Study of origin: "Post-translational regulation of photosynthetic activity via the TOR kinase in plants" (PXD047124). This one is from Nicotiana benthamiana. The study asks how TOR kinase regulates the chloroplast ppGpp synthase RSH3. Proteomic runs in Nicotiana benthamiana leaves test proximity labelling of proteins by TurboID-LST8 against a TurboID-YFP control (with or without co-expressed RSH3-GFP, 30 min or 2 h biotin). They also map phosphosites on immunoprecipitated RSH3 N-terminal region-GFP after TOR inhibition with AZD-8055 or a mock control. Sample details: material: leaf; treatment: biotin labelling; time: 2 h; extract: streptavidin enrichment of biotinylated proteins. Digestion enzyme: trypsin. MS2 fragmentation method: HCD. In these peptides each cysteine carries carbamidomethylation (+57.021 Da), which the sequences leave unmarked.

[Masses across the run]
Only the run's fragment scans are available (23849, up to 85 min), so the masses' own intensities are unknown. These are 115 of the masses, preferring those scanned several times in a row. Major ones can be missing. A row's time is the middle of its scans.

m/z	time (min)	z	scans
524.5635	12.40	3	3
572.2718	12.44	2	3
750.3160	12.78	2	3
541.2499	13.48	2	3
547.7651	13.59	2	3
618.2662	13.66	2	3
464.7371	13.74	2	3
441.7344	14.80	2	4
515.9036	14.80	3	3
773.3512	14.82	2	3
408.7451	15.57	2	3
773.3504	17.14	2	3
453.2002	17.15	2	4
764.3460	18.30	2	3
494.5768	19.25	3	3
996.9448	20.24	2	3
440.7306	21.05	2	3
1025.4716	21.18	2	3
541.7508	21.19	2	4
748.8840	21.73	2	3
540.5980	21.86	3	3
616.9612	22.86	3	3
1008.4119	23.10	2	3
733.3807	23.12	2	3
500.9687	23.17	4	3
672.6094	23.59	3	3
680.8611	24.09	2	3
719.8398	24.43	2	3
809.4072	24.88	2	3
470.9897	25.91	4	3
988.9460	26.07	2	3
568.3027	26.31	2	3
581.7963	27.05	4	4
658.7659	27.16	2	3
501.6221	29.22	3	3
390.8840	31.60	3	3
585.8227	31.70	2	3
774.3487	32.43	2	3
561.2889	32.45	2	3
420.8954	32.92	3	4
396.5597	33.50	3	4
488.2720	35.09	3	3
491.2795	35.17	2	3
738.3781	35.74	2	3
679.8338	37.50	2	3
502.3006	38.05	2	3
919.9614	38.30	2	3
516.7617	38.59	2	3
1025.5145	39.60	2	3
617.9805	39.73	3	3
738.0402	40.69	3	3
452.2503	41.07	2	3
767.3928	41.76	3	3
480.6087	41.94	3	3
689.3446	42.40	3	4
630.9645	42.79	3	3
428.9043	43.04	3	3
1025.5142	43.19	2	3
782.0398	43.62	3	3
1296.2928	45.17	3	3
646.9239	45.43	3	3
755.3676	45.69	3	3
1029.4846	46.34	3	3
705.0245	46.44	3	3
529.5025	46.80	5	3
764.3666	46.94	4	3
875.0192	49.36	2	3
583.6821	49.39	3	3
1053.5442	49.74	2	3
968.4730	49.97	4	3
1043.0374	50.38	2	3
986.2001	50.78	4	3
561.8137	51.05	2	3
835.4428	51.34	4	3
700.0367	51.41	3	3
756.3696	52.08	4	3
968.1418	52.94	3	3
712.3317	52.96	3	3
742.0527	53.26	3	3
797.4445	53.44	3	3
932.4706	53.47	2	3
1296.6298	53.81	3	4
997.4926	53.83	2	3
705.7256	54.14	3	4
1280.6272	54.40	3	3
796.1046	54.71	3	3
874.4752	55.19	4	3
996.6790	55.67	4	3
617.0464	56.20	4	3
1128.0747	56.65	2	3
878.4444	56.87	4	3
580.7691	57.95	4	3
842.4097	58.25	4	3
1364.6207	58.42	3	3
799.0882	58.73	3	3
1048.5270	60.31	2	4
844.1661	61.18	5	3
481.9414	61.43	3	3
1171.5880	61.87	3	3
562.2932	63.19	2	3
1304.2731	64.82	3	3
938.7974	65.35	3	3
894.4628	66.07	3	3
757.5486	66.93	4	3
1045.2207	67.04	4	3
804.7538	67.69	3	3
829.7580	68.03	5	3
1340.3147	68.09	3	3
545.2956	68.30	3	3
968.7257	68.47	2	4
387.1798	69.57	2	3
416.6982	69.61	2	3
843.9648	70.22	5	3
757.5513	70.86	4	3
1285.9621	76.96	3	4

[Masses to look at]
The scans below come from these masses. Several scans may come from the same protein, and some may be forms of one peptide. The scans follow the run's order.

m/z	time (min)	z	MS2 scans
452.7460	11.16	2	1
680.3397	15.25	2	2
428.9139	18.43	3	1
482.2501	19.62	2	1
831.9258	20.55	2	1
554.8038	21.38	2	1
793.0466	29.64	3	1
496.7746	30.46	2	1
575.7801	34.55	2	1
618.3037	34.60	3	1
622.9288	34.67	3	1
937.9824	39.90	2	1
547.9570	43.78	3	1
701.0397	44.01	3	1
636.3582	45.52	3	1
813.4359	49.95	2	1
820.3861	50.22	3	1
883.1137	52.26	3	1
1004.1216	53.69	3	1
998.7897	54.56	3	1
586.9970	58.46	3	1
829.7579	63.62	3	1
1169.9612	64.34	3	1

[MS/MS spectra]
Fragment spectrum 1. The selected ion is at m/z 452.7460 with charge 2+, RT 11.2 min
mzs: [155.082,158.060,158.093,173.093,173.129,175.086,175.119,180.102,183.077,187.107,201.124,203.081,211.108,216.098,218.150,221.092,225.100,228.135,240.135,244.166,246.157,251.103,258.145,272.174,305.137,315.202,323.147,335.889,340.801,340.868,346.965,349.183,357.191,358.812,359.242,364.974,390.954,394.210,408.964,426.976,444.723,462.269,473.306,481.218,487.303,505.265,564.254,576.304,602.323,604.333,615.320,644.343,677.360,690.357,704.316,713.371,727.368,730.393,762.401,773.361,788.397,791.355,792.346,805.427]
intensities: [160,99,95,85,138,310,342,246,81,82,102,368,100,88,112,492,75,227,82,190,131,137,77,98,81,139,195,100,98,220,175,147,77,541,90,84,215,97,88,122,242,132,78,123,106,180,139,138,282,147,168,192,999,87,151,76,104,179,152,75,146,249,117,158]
Assignments: [(175.12, "y1"), (349.18, "y3"), (462.27, "y4"), (677.36, "y6"), (228.14, "b2"), (158.09, "y1-17"), (788.40, "y7-17"), (394.21, "y7-18^2+"), (211.11, "b2-17")]
Peptide: VQSQISSR (highly likely, 95%)

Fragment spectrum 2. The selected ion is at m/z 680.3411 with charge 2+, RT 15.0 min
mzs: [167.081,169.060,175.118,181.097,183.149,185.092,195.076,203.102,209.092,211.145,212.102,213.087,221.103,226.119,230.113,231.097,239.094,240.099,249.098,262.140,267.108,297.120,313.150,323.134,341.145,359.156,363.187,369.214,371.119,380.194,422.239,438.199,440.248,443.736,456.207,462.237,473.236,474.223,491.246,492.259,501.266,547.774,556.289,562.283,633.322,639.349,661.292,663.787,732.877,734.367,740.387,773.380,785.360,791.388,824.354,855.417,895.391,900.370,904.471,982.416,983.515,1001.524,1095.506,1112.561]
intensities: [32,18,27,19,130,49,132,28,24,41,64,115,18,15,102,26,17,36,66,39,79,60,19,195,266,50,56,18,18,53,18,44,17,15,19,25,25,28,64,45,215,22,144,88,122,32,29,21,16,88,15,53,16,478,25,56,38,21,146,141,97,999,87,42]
Assignments: [(262.14, "y2"), (363.19, "y3"), (491.25, "y4"), (562.28, "y5"), (633.32, "y6"), (734.37, "y7"), (791.39, "y8"), (904.47, "y9"), (1001.52, "y10"), (501.27, "y10^2+"), (231.10, "b2"), (359.16, "b3"), (456.21, "b4"), (473.24, "y4-18"), (474.22, "y4-17"), (773.38, "y8-18"), (443.74, "y9-18^2+"), (983.52, "y10-18"), (492.26, "y10-18^2+"), (1112.56, "y11-17"), (556.29, "y11-18^2+"), (213.09, "b2-18"), (341.15, "b3-18"), (438.20, "b4-18"), (203.10, "a2"), (183.15, "PL-28 internal"), (211.15, "PL internal"), (212.10, "TQ-18 internal"), (226.12, "QP internal"), (230.11, "TQ internal"), (369.21, "PLGT internal"), (440.25, "TQPL internal")]
Peptide: ETQPLGTAAQTDK (almost certain, 99%)
Likely co-fragmented peptide: EHISAYGEGNER/2 at m/z 681.30, with y1 175.12, b2 267.11, b3 380.19, y6 661.29, y7 824.35, y8 895.39, y9 982.42, y10 1095.51

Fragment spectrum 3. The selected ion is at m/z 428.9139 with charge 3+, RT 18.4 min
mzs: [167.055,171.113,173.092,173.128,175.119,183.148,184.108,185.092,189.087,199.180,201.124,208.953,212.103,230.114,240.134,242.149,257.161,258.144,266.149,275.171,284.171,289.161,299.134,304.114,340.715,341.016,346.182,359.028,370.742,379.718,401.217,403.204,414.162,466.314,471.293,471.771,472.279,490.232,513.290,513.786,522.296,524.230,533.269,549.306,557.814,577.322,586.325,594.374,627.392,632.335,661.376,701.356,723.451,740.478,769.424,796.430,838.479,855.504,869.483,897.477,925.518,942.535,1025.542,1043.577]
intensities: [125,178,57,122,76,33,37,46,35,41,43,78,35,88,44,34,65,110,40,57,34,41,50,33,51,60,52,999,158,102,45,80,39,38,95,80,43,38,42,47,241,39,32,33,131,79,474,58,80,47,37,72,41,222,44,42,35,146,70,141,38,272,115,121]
Assignments: [(275.17, "y2"), (471.29, "y4"), (627.39, "y5"), (740.48, "y6"), (370.74, "y6^2+"), (855.50, "y7"), (942.54, "y8"), (471.77, "y8^2+"), (1043.58, "y9"), (522.30, "y9^2+"), (557.81, "y10^2+"), (586.33, "y11^2+"), (171.11, "b2"), (242.15, "b3"), (257.16, "y2-18"), (258.14, "y2-17"), (723.45, "y6-17"), (838.48, "y7-17"), (925.52, "y8-17"), (513.29, "y9-18^2+"), (513.79, "y9-17^2+"), (549.31, "y10-17^2+"), (577.32, "y11-18^2+"), (796.43, "b8-18"), (173.09, "AT internal"), (189.09, "TS internal"), (212.10, "GAT-18 internal"), (230.11, "GAT internal"), (304.11, "TSD internal"), (466.31, "LRPV internal")]
Peptide: IGATSDLRPVQK (almost certain, 99%)

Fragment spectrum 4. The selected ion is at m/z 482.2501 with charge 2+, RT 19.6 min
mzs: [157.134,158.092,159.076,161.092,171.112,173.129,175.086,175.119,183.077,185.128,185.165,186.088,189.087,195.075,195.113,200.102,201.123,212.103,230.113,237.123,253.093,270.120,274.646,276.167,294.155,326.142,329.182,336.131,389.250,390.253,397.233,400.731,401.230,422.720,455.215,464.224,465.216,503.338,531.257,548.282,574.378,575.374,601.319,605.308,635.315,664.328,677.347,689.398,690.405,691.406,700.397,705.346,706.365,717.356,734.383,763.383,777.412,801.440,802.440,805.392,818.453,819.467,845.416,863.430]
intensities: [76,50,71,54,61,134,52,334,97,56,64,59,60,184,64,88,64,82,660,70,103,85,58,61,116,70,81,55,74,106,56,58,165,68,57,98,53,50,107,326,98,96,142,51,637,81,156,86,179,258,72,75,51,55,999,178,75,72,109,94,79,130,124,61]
Assignments: [(175.12, "y1"), (548.28, "y4"), (274.65, "y4^2+"), (635.32, "y5"), (734.38, "y6"), (230.11, "b2"), (329.18, "b3"), (158.09, "y1-17"), (531.26, "y4-17"), (717.36, "y6-17"), (845.42, "y7-17"), (422.72, "y7-18^2+"), (212.10, "b2-18")]
Peptide: TQVSPFER (highly likely, 95%)

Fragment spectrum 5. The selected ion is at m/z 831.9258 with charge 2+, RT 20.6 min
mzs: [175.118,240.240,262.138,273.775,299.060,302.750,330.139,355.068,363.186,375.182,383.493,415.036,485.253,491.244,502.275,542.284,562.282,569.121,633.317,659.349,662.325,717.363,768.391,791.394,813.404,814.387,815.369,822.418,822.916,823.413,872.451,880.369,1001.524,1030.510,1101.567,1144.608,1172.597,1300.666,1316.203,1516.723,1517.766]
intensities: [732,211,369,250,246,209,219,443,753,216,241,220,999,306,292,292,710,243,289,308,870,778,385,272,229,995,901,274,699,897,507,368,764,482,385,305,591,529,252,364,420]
Compared with scan 2, the neutral mass is about 303.17 Da heavier. Recurring here: scan 2's y2, y3, y4, y5, y6, y8 and y10. Moved by the same mass: that scan's b3 to 662.33 (b5 here).
Assignments: [(262.14, "y2"), (363.19, "y3"), (491.24, "y4"), (562.28, "y5"), (633.32, "y6"), (791.39, "y8"), (1001.52, "y10"), (662.33, "b5"), (872.45, "b7"), (1101.57, "b10"), (1172.60, "b11"), (1300.67, "b12"), (1516.72, "b14"), (542.28, "b10-18^2+"), (1144.61, "a11"), (822.92, "precursor-18^2+"), (823.41, "precursor-17^2+")]
Peptide: FRETQPLGTAAQTDK (almost certain, 99%)

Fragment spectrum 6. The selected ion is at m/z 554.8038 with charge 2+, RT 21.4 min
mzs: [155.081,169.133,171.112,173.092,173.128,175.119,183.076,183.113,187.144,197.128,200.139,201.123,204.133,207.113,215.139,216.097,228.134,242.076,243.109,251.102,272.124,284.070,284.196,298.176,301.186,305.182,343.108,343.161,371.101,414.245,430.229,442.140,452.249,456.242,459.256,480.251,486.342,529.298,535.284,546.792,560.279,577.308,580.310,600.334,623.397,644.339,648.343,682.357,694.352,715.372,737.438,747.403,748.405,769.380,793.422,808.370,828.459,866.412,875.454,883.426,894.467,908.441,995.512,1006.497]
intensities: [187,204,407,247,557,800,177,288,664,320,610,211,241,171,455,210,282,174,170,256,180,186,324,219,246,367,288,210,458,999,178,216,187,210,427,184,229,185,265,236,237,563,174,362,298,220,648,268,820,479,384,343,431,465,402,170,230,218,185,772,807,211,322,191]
Assignments: [(204.13, "y2"), (305.18, "y3"), (452.25, "y4"), (580.31, "y5"), (694.35, "y6"), (793.42, "y7"), (894.47, "y8"), (995.51, "y9"), (215.14, "b2"), (529.30, "b5"), (197.13, "b2-18"), (298.18, "b3-18"), (187.14, "a2")]
Peptide: LTTVNQFTGK (almost certain, 99%)

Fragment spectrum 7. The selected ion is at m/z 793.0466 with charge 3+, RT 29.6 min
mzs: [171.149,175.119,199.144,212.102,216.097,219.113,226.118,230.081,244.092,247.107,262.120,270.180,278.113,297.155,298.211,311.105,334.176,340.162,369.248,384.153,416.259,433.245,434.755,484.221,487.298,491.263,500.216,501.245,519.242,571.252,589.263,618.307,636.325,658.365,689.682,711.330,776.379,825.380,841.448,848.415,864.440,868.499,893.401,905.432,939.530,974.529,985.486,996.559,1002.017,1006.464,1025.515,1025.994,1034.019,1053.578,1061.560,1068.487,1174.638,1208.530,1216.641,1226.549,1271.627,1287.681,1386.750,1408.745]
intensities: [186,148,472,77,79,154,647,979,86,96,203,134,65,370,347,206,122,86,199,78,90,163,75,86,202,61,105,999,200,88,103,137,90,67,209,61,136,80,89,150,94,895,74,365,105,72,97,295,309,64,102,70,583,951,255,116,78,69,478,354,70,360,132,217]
Assignments: [(175.12, "y1"), (416.26, "y3"), (487.30, "y4"), (974.53, "y9"), (1061.56, "y10"), (1174.64, "y11"), (1408.75, "y13"), (864.44, "y16^2+"), (985.49, "y18^2+"), (1034.02, "y19^2+"), (689.68, "y19^3+"), (311.11, "b2"), (1002.02, "y19-64^2+"), (1025.52, "y19-17^2+"), (247.11, "b2-64")]
Peptide: YM[+15.9949]PNQAM[+15.9949]TPHISGTTIDAQLR (almost certain, 99%)

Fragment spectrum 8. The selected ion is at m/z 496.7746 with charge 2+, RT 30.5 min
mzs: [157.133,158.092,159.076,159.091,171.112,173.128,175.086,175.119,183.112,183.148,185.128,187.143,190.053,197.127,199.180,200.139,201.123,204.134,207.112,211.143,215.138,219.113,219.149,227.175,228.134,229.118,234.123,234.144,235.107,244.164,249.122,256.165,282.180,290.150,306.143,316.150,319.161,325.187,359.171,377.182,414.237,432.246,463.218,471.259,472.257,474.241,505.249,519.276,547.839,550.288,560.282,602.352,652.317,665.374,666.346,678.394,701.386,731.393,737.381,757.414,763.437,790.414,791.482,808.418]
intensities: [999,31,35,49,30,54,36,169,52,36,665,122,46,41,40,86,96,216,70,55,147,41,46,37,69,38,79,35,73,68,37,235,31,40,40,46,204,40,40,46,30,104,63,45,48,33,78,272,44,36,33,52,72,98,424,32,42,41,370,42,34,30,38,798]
Assignments: [(204.13, "y2"), (319.16, "y3"), (432.25, "y4"), (519.28, "y5"), (666.35, "y6"), (737.38, "y7"), (808.42, "y8"), (185.13, "b2"), (256.17, "b3"), (414.24, "y4-18"), (790.41, "y8-18"), (157.13, "a2"), (173.13, "SL-28 internal"), (183.11, "SL-18 internal"), (201.12, "SL internal"), (207.11, "FS-28 internal"), (219.11, "AF internal"), (229.12, "LD internal"), (235.11, "FS internal"), (290.15, "AAF internal"), (306.14, "AFS internal"), (316.15, "SLD internal"), (377.18, "AAFS internal"), (463.22, "FSLD internal")]
Peptide: ALAAFSLDGK (almost certain, 99%)

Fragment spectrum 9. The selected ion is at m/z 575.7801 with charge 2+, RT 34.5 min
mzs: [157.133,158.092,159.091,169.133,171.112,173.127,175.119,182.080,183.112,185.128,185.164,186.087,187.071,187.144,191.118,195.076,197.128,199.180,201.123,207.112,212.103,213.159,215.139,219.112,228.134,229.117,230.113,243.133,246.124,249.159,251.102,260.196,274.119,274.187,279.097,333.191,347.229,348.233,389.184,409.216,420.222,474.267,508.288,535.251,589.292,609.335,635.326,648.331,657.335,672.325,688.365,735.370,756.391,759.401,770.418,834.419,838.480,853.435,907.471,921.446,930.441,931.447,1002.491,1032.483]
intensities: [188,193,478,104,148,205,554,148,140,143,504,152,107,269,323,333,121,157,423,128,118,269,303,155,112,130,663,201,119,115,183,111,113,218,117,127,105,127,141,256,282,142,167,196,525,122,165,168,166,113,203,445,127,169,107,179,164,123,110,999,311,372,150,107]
Assignments: [(333.19, "y2"), (420.22, "y3"), (535.25, "y4"), (648.33, "y5"), (735.37, "y6"), (921.45, "y7"), (230.11, "b2"), (1032.48, "y8-17"), (212.10, "b2-18"), (159.09, "Imm-W")]
Peptide: TQWSLDSWK (almost certain, 99%)

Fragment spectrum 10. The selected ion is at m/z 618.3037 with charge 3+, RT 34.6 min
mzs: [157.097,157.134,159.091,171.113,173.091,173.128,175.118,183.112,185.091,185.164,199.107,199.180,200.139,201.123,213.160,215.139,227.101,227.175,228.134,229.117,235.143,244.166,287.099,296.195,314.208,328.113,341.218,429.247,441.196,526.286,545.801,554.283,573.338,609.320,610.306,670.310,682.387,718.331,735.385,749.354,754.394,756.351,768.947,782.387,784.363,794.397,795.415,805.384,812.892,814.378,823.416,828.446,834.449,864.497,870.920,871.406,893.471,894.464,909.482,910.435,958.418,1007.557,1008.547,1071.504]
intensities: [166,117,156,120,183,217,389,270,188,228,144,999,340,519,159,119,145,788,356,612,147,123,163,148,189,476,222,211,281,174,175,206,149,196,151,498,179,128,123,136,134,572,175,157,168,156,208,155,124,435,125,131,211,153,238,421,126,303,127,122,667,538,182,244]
Assignments: [(670.31, "y6"), (784.36, "y7"), (958.42, "y9"), (1071.50, "y10"), (756.35, "y14^2+"), (812.89, "y15^2+"), (229.12, "b2"), (554.28, "b5"), (782.39, "b7"), (201.12, "a2"), (314.21, "a3"), (526.29, "a5"), (754.39, "a7"), (328.11, "PDD internal"), (441.20, "DLPD internal")]
Peptide: LDLPDDLLSSNPSDHSK (almost certain, 99%)

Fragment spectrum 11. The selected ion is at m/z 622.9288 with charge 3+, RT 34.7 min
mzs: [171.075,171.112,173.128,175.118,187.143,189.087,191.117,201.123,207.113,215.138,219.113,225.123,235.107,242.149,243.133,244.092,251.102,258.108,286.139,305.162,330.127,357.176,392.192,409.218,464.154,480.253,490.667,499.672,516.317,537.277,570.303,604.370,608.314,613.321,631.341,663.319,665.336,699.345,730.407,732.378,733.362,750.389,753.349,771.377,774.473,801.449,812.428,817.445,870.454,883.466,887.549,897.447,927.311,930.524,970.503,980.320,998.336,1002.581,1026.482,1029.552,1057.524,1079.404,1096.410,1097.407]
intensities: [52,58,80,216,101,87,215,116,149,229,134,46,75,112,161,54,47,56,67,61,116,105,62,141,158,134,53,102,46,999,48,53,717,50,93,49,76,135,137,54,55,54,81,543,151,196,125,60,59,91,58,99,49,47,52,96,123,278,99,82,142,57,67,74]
Assignments: [(175.12, "y1"), (409.22, "y3"), (480.25, "y4"), (537.28, "y5"), (608.31, "y6"), (771.38, "y7"), (870.45, "y8"), (243.13, "b2"), (1096.41, "b10"), (305.16, "y2-17"), (392.19, "y3-17"), (225.12, "b2-18"), (215.14, "a2"), (171.11, "LG internal"), (207.11, "YA-28 internal"), (235.11, "YA internal"), (286.14, "DAV internal"), (1097.41, "b10 isotope")]
Peptide: IEEELGSDAVYAGASFR plus an iron(III) ion in place of three protons (+52.911 Da), site not determined (highly likely, 90%)

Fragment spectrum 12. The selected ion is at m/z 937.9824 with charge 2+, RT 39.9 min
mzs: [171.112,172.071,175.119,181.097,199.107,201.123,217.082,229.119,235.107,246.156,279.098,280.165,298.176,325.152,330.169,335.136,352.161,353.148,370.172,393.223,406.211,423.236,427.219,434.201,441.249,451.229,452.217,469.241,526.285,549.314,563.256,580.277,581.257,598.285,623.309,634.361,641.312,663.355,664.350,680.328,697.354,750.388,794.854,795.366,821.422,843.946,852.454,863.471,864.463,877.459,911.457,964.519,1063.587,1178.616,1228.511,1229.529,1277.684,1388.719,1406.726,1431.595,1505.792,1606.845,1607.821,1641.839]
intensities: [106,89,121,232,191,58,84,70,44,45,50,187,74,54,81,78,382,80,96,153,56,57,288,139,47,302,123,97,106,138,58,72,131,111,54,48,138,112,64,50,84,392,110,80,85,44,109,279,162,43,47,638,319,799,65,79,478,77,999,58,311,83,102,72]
Assignments: [(175.12, "y1"), (246.16, "y2"), (393.22, "y3"), (549.31, "y5"), (663.36, "y6"), (750.39, "y7"), (863.47, "y8"), (964.52, "y9"), (1063.59, "y10"), (1178.62, "y11"), (1277.68, "y12"), (1406.73, "y13"), (1505.79, "y14"), (1606.85, "y15"), (852.45, "y16^2+"), (172.07, "b2"), (370.17, "b4"), (469.24, "b5"), (598.29, "b6"), (697.35, "b7"), (1388.72, "y13-18"), (843.95, "y16-17^2+"), (352.16, "b4-18"), (353.15, "b4-17"), (451.23, "b5-18"), (452.22, "b5-17"), (580.28, "b6-18"), (581.26, "b6-17"), (680.33, "b7-17"), (171.11, "PT-28 internal"), (181.10, "PT-18 internal"), (199.11, "PT internal"), (201.12, "TV internal"), (229.12, "VE internal"), (280.17, "PTV-18 internal"), (298.18, "PTV internal"), (330.17, "TVE internal"), (427.22, "PTVE internal"), (526.29, "PTVEV internal"), (641.31, "PTVEVD internal")]
Peptide: GNPTVEVDVTLSNGVFAR (almost certain, 99%)

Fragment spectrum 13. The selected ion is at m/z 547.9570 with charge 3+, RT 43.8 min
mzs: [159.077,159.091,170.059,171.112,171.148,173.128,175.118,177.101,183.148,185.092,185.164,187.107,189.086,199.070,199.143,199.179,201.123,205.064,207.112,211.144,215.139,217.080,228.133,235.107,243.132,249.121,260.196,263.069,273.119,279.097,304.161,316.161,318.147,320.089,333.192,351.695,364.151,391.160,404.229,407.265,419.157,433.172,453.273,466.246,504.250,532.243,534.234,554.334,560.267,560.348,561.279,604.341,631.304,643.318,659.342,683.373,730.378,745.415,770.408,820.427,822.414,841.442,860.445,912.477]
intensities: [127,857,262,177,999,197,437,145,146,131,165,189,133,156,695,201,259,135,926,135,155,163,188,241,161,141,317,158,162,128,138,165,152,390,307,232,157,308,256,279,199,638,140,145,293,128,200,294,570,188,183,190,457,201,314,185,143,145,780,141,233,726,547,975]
Assignments: [(260.20, "y2"), (407.27, "y3"), (554.33, "y4"), (683.37, "y5"), (770.41, "y6"), (841.44, "y7"), (912.48, "y8"), (199.14, "b2"), (631.30, "b6"), (730.38, "b7"), (171.15, "a2"), (318.15, "IGM[+15.9949] internal"), (320.09, "GM[+15.9949]D internal"), (364.15, "SEF internal"), (419.16, "GM[+15.9949]DV internal"), (433.17, "IGM[+15.9949]D internal")]
Peptide: VVIGM[+15.9949]DVAASEFFLK (almost certain, 99%)

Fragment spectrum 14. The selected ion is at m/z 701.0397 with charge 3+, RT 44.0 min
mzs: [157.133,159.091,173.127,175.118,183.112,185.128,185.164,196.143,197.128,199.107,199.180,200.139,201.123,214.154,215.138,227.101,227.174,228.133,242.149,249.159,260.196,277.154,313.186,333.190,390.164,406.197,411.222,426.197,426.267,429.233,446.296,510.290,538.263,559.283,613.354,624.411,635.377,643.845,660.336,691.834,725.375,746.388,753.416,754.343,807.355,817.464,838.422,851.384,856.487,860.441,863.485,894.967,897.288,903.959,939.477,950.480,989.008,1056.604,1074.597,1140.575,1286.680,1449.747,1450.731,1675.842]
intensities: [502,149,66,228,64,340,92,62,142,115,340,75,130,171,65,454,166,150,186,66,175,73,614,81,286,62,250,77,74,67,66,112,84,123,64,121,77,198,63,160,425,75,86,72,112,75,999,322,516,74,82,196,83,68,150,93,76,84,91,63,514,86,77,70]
Assignments: [(260.20, "y2"), (446.30, "y4"), (817.46, "y7"), (1074.60, "y9"), (1286.68, "y11"), (643.85, "y11^2+"), (1449.75, "y12"), (725.38, "y12^2+"), (1675.84, "y14"), (838.42, "y14^2+"), (894.97, "y15^2+"), (185.13, "b2"), (313.19, "b3"), (426.27, "b4"), (215.14, "y4-17^2+"), (950.48, "y16-17^2+"), (157.13, "a2"), (199.11, "PE-28 internal"), (214.15, "LQ-28 internal"), (227.10, "PE internal"), (242.15, "LQ internal"), (390.16, "PEY internal"), (429.23, "LESV internal")]
Peptide: ALQLPEYPDEKELESVLK (almost certain, 99%)

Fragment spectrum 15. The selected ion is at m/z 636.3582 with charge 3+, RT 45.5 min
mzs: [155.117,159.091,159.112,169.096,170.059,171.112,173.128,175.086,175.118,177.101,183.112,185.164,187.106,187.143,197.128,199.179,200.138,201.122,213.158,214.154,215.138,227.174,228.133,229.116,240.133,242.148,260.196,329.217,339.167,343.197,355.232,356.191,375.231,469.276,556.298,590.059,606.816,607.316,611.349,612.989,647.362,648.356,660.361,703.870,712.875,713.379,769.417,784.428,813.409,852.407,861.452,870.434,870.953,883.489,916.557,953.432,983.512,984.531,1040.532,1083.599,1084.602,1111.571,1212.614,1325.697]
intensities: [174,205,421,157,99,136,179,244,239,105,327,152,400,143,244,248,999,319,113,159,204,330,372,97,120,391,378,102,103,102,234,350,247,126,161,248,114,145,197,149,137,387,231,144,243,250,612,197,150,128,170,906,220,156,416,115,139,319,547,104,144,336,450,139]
Assignments: [(260.20, "y2"), (611.35, "y5"), (813.41, "y7"), (870.43, "y8"), (983.51, "y9"), (1040.53, "y10"), (1111.57, "y11"), (1212.61, "y12"), (606.82, "y12^2+"), (1325.70, "y13"), (228.13, "b2"), (356.19, "b3"), (469.28, "b4"), (852.41, "y8-18"), (339.17, "b3-17"), (200.14, "a2"), (242.15, "AGI internal"), (343.20, "LTAG internal"), (355.23, "LQL internal"), (607.32, "y12^2+ isotope")]
Peptide: NLQLLLTAGIGSDHVDLK (almost certain, 99%)

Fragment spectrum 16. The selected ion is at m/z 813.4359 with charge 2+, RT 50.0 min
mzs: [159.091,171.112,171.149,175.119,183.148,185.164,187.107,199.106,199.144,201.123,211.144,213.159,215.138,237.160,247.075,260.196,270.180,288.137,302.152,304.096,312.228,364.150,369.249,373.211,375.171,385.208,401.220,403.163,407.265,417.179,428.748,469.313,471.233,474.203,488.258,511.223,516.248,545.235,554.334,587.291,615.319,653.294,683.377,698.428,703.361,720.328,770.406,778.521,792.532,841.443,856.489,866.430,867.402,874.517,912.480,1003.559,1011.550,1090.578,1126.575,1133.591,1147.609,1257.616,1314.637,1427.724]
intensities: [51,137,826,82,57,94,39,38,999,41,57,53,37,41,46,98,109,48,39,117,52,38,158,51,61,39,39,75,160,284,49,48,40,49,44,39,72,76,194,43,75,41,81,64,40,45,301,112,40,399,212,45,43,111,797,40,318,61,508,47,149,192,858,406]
Relative to scan 13, the neutral mass is about 15.99 Da lighter. Shared peaks include scan 13's b2, y2, y3, y4, y5, y6, y7 and y8. Shifted by that mass: that scan's b6 to 615.32.
Assignments: [(260.20, "y2"), (407.27, "y3"), (554.33, "y4"), (683.38, "y5"), (770.41, "y6"), (841.44, "y7"), (912.48, "y8"), (1011.55, "y9"), (1126.58, "y10"), (1257.62, "y11"), (1314.64, "y12"), (1427.72, "y13"), (199.14, "b2"), (312.23, "b3"), (369.25, "b4"), (615.32, "b6"), (171.15, "a2"), (171.11, "IG internal"), (185.16, "VI-28 internal"), (213.16, "VI internal"), (247.08, "MD internal"), (270.18, "VIG internal"), (302.15, "IGM internal"), (304.10, "GMD internal"), (364.15, "SEF internal"), (401.22, "VIGM internal"), (403.16, "GMDV internal"), (417.18, "IGMD internal")]
Peptide: VVIGMDVAASEFFLK (almost certain, 99%)

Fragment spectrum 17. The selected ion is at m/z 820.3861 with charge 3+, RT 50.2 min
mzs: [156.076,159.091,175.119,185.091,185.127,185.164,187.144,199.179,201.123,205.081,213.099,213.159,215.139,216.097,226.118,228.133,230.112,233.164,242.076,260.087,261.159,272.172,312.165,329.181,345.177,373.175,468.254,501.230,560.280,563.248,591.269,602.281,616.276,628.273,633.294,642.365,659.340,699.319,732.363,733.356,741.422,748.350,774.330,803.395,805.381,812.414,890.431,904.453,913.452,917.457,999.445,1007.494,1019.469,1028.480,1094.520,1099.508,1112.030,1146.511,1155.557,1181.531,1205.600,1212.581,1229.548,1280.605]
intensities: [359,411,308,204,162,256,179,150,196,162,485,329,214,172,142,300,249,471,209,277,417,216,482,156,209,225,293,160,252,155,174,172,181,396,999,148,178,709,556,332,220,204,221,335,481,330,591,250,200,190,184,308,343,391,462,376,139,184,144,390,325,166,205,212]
Assignments: [(156.08, "y1"), (213.10, "y2"), (312.17, "y3"), (468.25, "y5"), (699.32, "y7"), (812.41, "y8"), (913.45, "y9"), (1028.48, "y10"), (1099.51, "y11"), (1212.58, "y12"), (260.09, "b3"), (373.18, "b4"), (501.23, "b5"), (602.28, "b6"), (774.33, "b8"), (999.45, "b11"), (1146.51, "b12"), (242.08, "b3-18"), (1229.55, "b13-18"), (345.18, "a4"), (226.12, "PAG internal")]
Peptide: DSGLQTGDPAGFTLADTLACGVVGH (almost certain, 99%)

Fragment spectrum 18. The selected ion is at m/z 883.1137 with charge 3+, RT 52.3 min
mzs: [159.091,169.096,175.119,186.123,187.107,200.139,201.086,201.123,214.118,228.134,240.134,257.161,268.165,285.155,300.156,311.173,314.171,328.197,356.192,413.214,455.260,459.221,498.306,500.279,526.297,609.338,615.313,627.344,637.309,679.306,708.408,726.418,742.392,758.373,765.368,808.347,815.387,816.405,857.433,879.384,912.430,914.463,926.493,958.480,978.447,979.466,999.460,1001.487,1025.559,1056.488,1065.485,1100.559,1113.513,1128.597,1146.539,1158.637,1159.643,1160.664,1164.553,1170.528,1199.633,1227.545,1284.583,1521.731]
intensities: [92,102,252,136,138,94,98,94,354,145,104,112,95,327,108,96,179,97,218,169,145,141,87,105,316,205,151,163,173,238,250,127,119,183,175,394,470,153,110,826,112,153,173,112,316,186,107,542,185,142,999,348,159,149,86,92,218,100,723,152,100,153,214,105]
Assignments: [(175.12, "y1"), (679.31, "y5"), (808.35, "y6"), (879.38, "y7"), (978.45, "y8"), (1065.49, "y9"), (1164.55, "y10"), (1521.73, "y14"), (214.12, "b3"), (285.16, "b4"), (356.19, "b5"), (413.21, "b6"), (526.30, "b7"), (627.34, "b8"), (726.42, "b9"), (926.49, "b11"), (1025.56, "b12"), (500.28, "y4-64"), (815.39, "y7-64"), (1001.49, "y9-64"), (1100.56, "y10-64"), (1146.54, "y10-18"), (609.34, "b8-18"), (708.41, "b9-18"), (186.12, "a3"), (257.16, "a4"), (328.20, "a5"), (498.31, "a7"), (169.10, "VS-18 internal"), (187.11, "VS internal"), (201.09, "AE internal"), (201.12, "TV internal"), (300.16, "VAE internal")]
Peptide: AAAAAGLTVAEVTGSNVVSVAEDELM[+15.9949]R (almost certain, 99%)

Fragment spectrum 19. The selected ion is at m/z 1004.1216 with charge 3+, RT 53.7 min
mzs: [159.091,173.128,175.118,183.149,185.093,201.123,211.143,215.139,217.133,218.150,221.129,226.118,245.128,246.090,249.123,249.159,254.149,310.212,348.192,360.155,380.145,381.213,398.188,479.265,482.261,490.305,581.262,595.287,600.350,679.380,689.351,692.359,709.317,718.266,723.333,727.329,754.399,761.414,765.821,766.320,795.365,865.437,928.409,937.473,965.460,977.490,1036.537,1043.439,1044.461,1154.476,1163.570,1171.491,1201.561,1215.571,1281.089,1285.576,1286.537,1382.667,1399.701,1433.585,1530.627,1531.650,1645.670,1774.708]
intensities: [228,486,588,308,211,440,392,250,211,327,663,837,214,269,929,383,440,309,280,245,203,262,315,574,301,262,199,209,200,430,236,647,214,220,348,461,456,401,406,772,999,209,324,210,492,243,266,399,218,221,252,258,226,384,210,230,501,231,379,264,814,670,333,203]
Assignments: [(218.15, "y2"), (381.21, "y3"), (482.26, "y4"), (928.41, "y7"), (1043.44, "y8"), (1171.49, "y9"), (1433.59, "y11"), (1530.63, "y12"), (765.82, "y12^2+"), (1645.67, "y13"), (1774.71, "y14"), (249.12, "b2"), (348.19, "b3"), (727.33, "b6"), (937.47, "b8"), (1036.54, "b9"), (201.12, "y2-17"), (795.37, "y6-18"), (398.19, "y6-18^2+"), (1154.48, "y9-17"), (709.32, "b6-18"), (221.13, "a2"), (183.15, "PI-28 internal"), (211.14, "PI internal"), (217.13, "PF-28 internal"), (245.13, "PF internal"), (310.21, "PIV internal"), (360.16, "DPF internal"), (380.15, "SEY internal"), (718.27, "PFDQDD internal"), (159.09, "Imm-W")]
Peptide: TFVSEYPIVSIEDPFDQDDW[+15.9949]ETYAK (more likely than not, 70%)

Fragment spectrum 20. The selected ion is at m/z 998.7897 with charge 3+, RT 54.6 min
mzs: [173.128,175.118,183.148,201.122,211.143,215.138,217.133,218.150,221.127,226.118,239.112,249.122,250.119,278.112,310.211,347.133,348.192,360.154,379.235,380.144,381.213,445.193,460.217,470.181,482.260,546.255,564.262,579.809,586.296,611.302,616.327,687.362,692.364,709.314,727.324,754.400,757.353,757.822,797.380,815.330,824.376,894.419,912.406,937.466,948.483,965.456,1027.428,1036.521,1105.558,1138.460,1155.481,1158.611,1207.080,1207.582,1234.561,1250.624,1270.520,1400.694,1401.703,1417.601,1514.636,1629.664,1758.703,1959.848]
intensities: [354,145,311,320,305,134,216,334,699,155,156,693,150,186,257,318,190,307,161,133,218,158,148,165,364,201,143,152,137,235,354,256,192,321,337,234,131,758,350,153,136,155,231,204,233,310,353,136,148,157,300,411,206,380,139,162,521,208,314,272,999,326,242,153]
Assignments: [(218.15, "y2"), (381.21, "y3"), (482.26, "y4"), (611.30, "y5"), (797.38, "y6"), (912.41, "y7"), (1027.43, "y8"), (1155.48, "y9"), (1270.52, "y10"), (1417.60, "y11"), (1514.64, "y12"), (757.82, "y12^2+"), (1629.66, "y13"), (815.33, "y13^2+"), (1758.70, "y14"), (249.12, "b2"), (348.19, "b3"), (564.26, "b5"), (727.32, "b6"), (824.38, "b7"), (937.47, "b8"), (1036.52, "b9"), (201.12, "y2-17"), (1138.46, "y9-17"), (546.26, "b5-18"), (709.31, "b6-18"), (1105.56, "b10-18"), (221.13, "a2"), (183.15, "PI-28 internal"), (211.14, "PI internal"), (310.21, "PIV internal"), (360.15, "DPF internal"), (380.14, "SEY internal"), (445.19, "SIED internal")]
Peptide: TFVSEYPIVSIEDPFDQDDWETYAK (almost certain, 99%)

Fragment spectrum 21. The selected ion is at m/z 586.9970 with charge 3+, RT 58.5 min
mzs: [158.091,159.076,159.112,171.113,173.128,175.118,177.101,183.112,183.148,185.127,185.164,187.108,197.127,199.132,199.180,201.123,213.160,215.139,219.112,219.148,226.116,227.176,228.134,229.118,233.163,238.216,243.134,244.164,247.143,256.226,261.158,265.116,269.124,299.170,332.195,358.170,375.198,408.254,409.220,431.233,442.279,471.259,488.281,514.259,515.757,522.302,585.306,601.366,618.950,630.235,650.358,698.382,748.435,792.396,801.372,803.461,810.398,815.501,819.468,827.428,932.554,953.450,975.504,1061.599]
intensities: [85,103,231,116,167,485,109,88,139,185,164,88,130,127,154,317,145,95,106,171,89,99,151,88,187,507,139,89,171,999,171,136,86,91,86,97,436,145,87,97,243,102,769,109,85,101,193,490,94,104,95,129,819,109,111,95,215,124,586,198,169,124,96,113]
Assignments: [(175.12, "y1"), (375.20, "y3"), (488.28, "y4"), (601.37, "y5"), (748.44, "y6"), (819.47, "y7"), (932.55, "y8"), (1061.60, "y9"), (228.13, "b2"), (299.17, "b3"), (514.26, "b5"), (585.31, "b6"), (698.38, "b7"), (827.43, "b8"), (158.09, "y1-17"), (358.17, "y3-17"), (471.26, "y4-17"), (522.30, "y9-18^2+"), (810.40, "b8-17"), (159.08, "AS internal"), (185.13, "AL internal"), (199.18, "LI-28 internal"), (215.14, "LE-28 internal"), (219.11, "AF internal"), (227.18, "LI internal"), (233.16, "FL-28 internal"), (243.13, "LE internal"), (261.16, "FL internal"), (332.20, "LAF internal")]
Peptide: LNASQALELAFLIAER (almost certain, 99%)

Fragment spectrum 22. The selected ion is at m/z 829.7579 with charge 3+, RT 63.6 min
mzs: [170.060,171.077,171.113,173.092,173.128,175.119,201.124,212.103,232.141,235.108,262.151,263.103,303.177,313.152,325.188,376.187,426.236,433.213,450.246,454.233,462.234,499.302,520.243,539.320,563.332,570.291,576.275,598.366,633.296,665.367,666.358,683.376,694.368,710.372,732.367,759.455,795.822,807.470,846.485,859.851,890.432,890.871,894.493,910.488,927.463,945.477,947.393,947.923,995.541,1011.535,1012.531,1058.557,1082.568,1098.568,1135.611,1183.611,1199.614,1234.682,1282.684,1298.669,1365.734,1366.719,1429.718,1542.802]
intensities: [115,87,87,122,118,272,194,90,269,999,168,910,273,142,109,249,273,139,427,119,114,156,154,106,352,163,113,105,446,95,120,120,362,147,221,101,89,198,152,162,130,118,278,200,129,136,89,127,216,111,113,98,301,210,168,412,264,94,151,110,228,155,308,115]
Assignments: [(175.12, "y1"), (232.14, "y2"), (303.18, "y3"), (450.25, "y4"), (563.33, "y5"), (694.37, "y6"), (807.47, "y7"), (894.49, "y8"), (995.54, "y9"), (1082.57, "y10"), (1183.61, "y11"), (1282.68, "y12"), (1429.72, "y13"), (1542.80, "y14"), (263.10, "b2"), (376.19, "b3"), (433.21, "b4"), (520.24, "b5"), (945.48, "b9"), (1058.56, "b10"), (927.46, "b9-18"), (235.11, "a2"), (171.11, "IG internal"), (173.13, "VT-28 internal"), (201.12, "VT internal"), (313.15, "PTN internal"), (426.24, "PTNL internal"), (539.32, "PTNLI internal")]
Peptide: DFIGSPTNLIM[+15.9949]VTSTSLMLFAGR (almost certain, 98%)

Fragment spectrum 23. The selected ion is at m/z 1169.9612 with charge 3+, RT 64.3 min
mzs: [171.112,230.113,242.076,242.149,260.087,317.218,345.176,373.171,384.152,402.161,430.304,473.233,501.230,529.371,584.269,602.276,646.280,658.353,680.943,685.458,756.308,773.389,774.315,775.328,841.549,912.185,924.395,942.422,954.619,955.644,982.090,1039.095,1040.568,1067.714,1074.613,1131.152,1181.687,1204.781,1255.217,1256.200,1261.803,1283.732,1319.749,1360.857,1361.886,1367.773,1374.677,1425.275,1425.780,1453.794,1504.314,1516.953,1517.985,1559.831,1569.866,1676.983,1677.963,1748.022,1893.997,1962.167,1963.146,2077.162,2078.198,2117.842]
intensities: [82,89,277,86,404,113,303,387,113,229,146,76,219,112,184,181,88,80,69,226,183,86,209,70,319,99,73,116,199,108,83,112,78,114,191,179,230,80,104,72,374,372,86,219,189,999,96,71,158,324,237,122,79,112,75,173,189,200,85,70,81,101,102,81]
Relative to scan 17, the neutral mass is about 1048.73 Da heavier. Shared peaks include that scan's b3, b4, b5, b6 and b8. Shifted by that mass: scan 17's y1 to 1204.78 (y12 here), y2 to 1261.80 (y13 here), y5 to 1516.95 (y16 here), y7 to 1748.02 (y18 here), y9 to 1962.17 (y20 here).
Assignments: [(317.22, "y3"), (430.30, "y4"), (529.37, "y5"), (685.46, "y7"), (841.55, "y9"), (954.62, "y10"), (1067.71, "y11"), (1204.78, "y12"), (1261.80, "y13"), (1360.86, "y14"), (680.94, "y14^2+"), (1516.95, "y16"), (1676.98, "y17"), (1748.02, "y18"), (1962.17, "y20"), (2077.16, "y21"), (1039.10, "y21^2+"), (1074.61, "y22^2+"), (1131.15, "y23^2+"), (1181.69, "y24^2+"), (1255.22, "y25^2+"), (1283.73, "y26^2+"), (1367.77, "y28^2+"), (1425.28, "y29^2+"), (1453.79, "y30^2+"), (1504.31, "y31^2+"), (260.09, "b3"), (373.17, "b4"), (501.23, "b5"), (602.28, "b6"), (774.32, "b8"), (942.42, "b10"), (1559.83, "y32-17^2+"), (242.08, "b3-18"), (584.27, "b6-18"), (756.31, "b8-18"), (924.40, "b10-18"), (345.18, "a4"), (473.23, "a5"), (171.11, "GL internal"), (230.11, "QT internal"), (242.15, "LQ internal"), (402.16, "QTGD internal"), (1425.78, "y29^2+ isotope")]
Peptide: DSGLQTGDPAGFTLADTLACGVVGHIIGVGVVLGLK (almost certain, 99%)

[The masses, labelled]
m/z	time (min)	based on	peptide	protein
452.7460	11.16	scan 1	VQSQISSR	Protein IQ-DOMAIN 1-like (A0A1U7XTR3)
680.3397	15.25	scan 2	ETQPLGTAAQTDK	Aquaporin PIP1-5 (A0A1U7WNC6)
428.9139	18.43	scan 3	IGATSDLRPVQK	Pectinesterase (A0A1S3ZP75)
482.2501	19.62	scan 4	TQVSPFER	UGT73A24
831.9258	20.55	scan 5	FRETQPLGTAAQTDK	Aquaporin PIP1-5 (A0A1U7WNC6)
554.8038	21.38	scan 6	LTTVNQFTGK	Protein IQ-DOMAIN 1-like (A0A1U7XTR3)
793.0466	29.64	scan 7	YM[+15.9949]PNQAM[+15.9949]TPHISGTTIDAQLR	Formate dehydrogenase, mitochondrial (A0A1U7XGZ3)
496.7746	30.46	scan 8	ALAAFSLDGK	Serine hydroxymethyltransferase (A0A1S3WXP0)
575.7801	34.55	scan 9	TQWSLDSWK	Phospho-2-dehydro-3-deoxyheptonate aldolase (A0A1U7VXQ8)
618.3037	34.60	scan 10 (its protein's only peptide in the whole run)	LDLPDDLLSSNPSDHSK	Uncharacterized protein LOC104216993 (A0A1U7VBP3) (rests on one peptide)
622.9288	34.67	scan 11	IEEELGSDAVYAGASFR + an iron(III) ion in place of three protons (+52.911 Da) (site open)	phosphopyruvate hydratase (A0A1U7VQN7)
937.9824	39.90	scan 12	GNPTVEVDVTLSNGVFAR	phosphopyruvate hydratase (A0A1U7VQN7)
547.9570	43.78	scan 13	VVIGM[+15.9949]DVAASEFFLK	a variant or close relative of phosphopyruvate hydratase (A0A1U7VQN7)
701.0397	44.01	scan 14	ALQLPEYPDEKELESVLK	Phospho-2-dehydro-3-deoxyheptonate aldolase (A0A1U7VXQ8)
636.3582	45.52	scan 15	NLQLLLTAGIGSDHVDLK	Formate dehydrogenase, mitochondrial (A0A1U7XGZ3)
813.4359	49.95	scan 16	VVIGMDVAASEFFLK	a variant or close relative of phosphopyruvate hydratase (A0A1U7VQN7)
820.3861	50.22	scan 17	DSGLQTGDPAGFTLADTLACGVVGH	Photosystem I reaction center subunit psaK, chloroplastic (A0A1U7XDS8)
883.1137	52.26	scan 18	AAAAAGLTVAEVTGSNVVSVAEDELM[+15.9949]R	Formate dehydrogenase, mitochondrial (A0A1U7XGZ3)
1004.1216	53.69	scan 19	TFVSEYPIVSIEDPFDQDDW[+15.9949]ETYAK (uncertain)	phosphopyruvate hydratase (A0A1U7VQN7), if the peptide is right
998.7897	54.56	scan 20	TFVSEYPIVSIEDPFDQDDWETYAK	phosphopyruvate hydratase (A0A1U7VQN7)
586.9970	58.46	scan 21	LNASQALELAFLIAER	a variant or close relative of Phospho-2-dehydro-3-deoxyheptonate aldolase (A0A1U7VXQ8)
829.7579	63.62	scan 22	DFIGSPTNLIM[+15.9949]VTSTSLMLFAGR	Photosystem I reaction center subunit psaK, chloroplastic (A0A1U7XDS8)
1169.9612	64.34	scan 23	DSGLQTGDPAGFTLADTLACGVVGHIIGVGVVLGLK	Photosystem I reaction center subunit psaK, chloroplastic (A0A1U7XDS8)

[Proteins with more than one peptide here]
- Scans 1 and 6: 2 peptides of Protein IQ-DOMAIN 1-like (LOC104237414, A0A1U7XTR3, Nicotiana sylvestris). These scans cover residues 110-119 and 177-184 of its 472 residues.
- Scans 2 and 5: 2 peptides of Aquaporin PIP1-5 (LOC104229197, A0A1U7WNC6, Nicotiana sylvestris). These scans cover residues 16-30 of its 287 residues.
- Scans 7, 15 and 18: 3 peptides of Formate dehydrogenase, mitochondrial (LOC104237658, A0A1U7XGZ3, Nicotiana sylvestris). These scans cover residues 120-164 and 330-350 of its 385 residues.
- Scans 9, 14 and 21: 3 peptides of Phospho-2-dehydro-3-deoxyheptonate aldolase (LOC104220563, A0A1U7VXQ8, Nicotiana sylvestris) or of its close relatives.
- Scans 11, 12, 13, 16 and 20: 4 peptides of phosphopyruvate hydratase (LOC104215959, A0A1U7VQN7, Nicotiana sylvestris) or of its close relatives. Scan 19 may belong here too.
- Scans 17, 22 and 23: 3 peptides of Photosystem I reaction center subunit psaK, chloroplastic (LOC104235699, A0A1U7XDS8, Nicotiana sylvestris). These scans cover residues 47-69 and 90-125 of its 130 residues.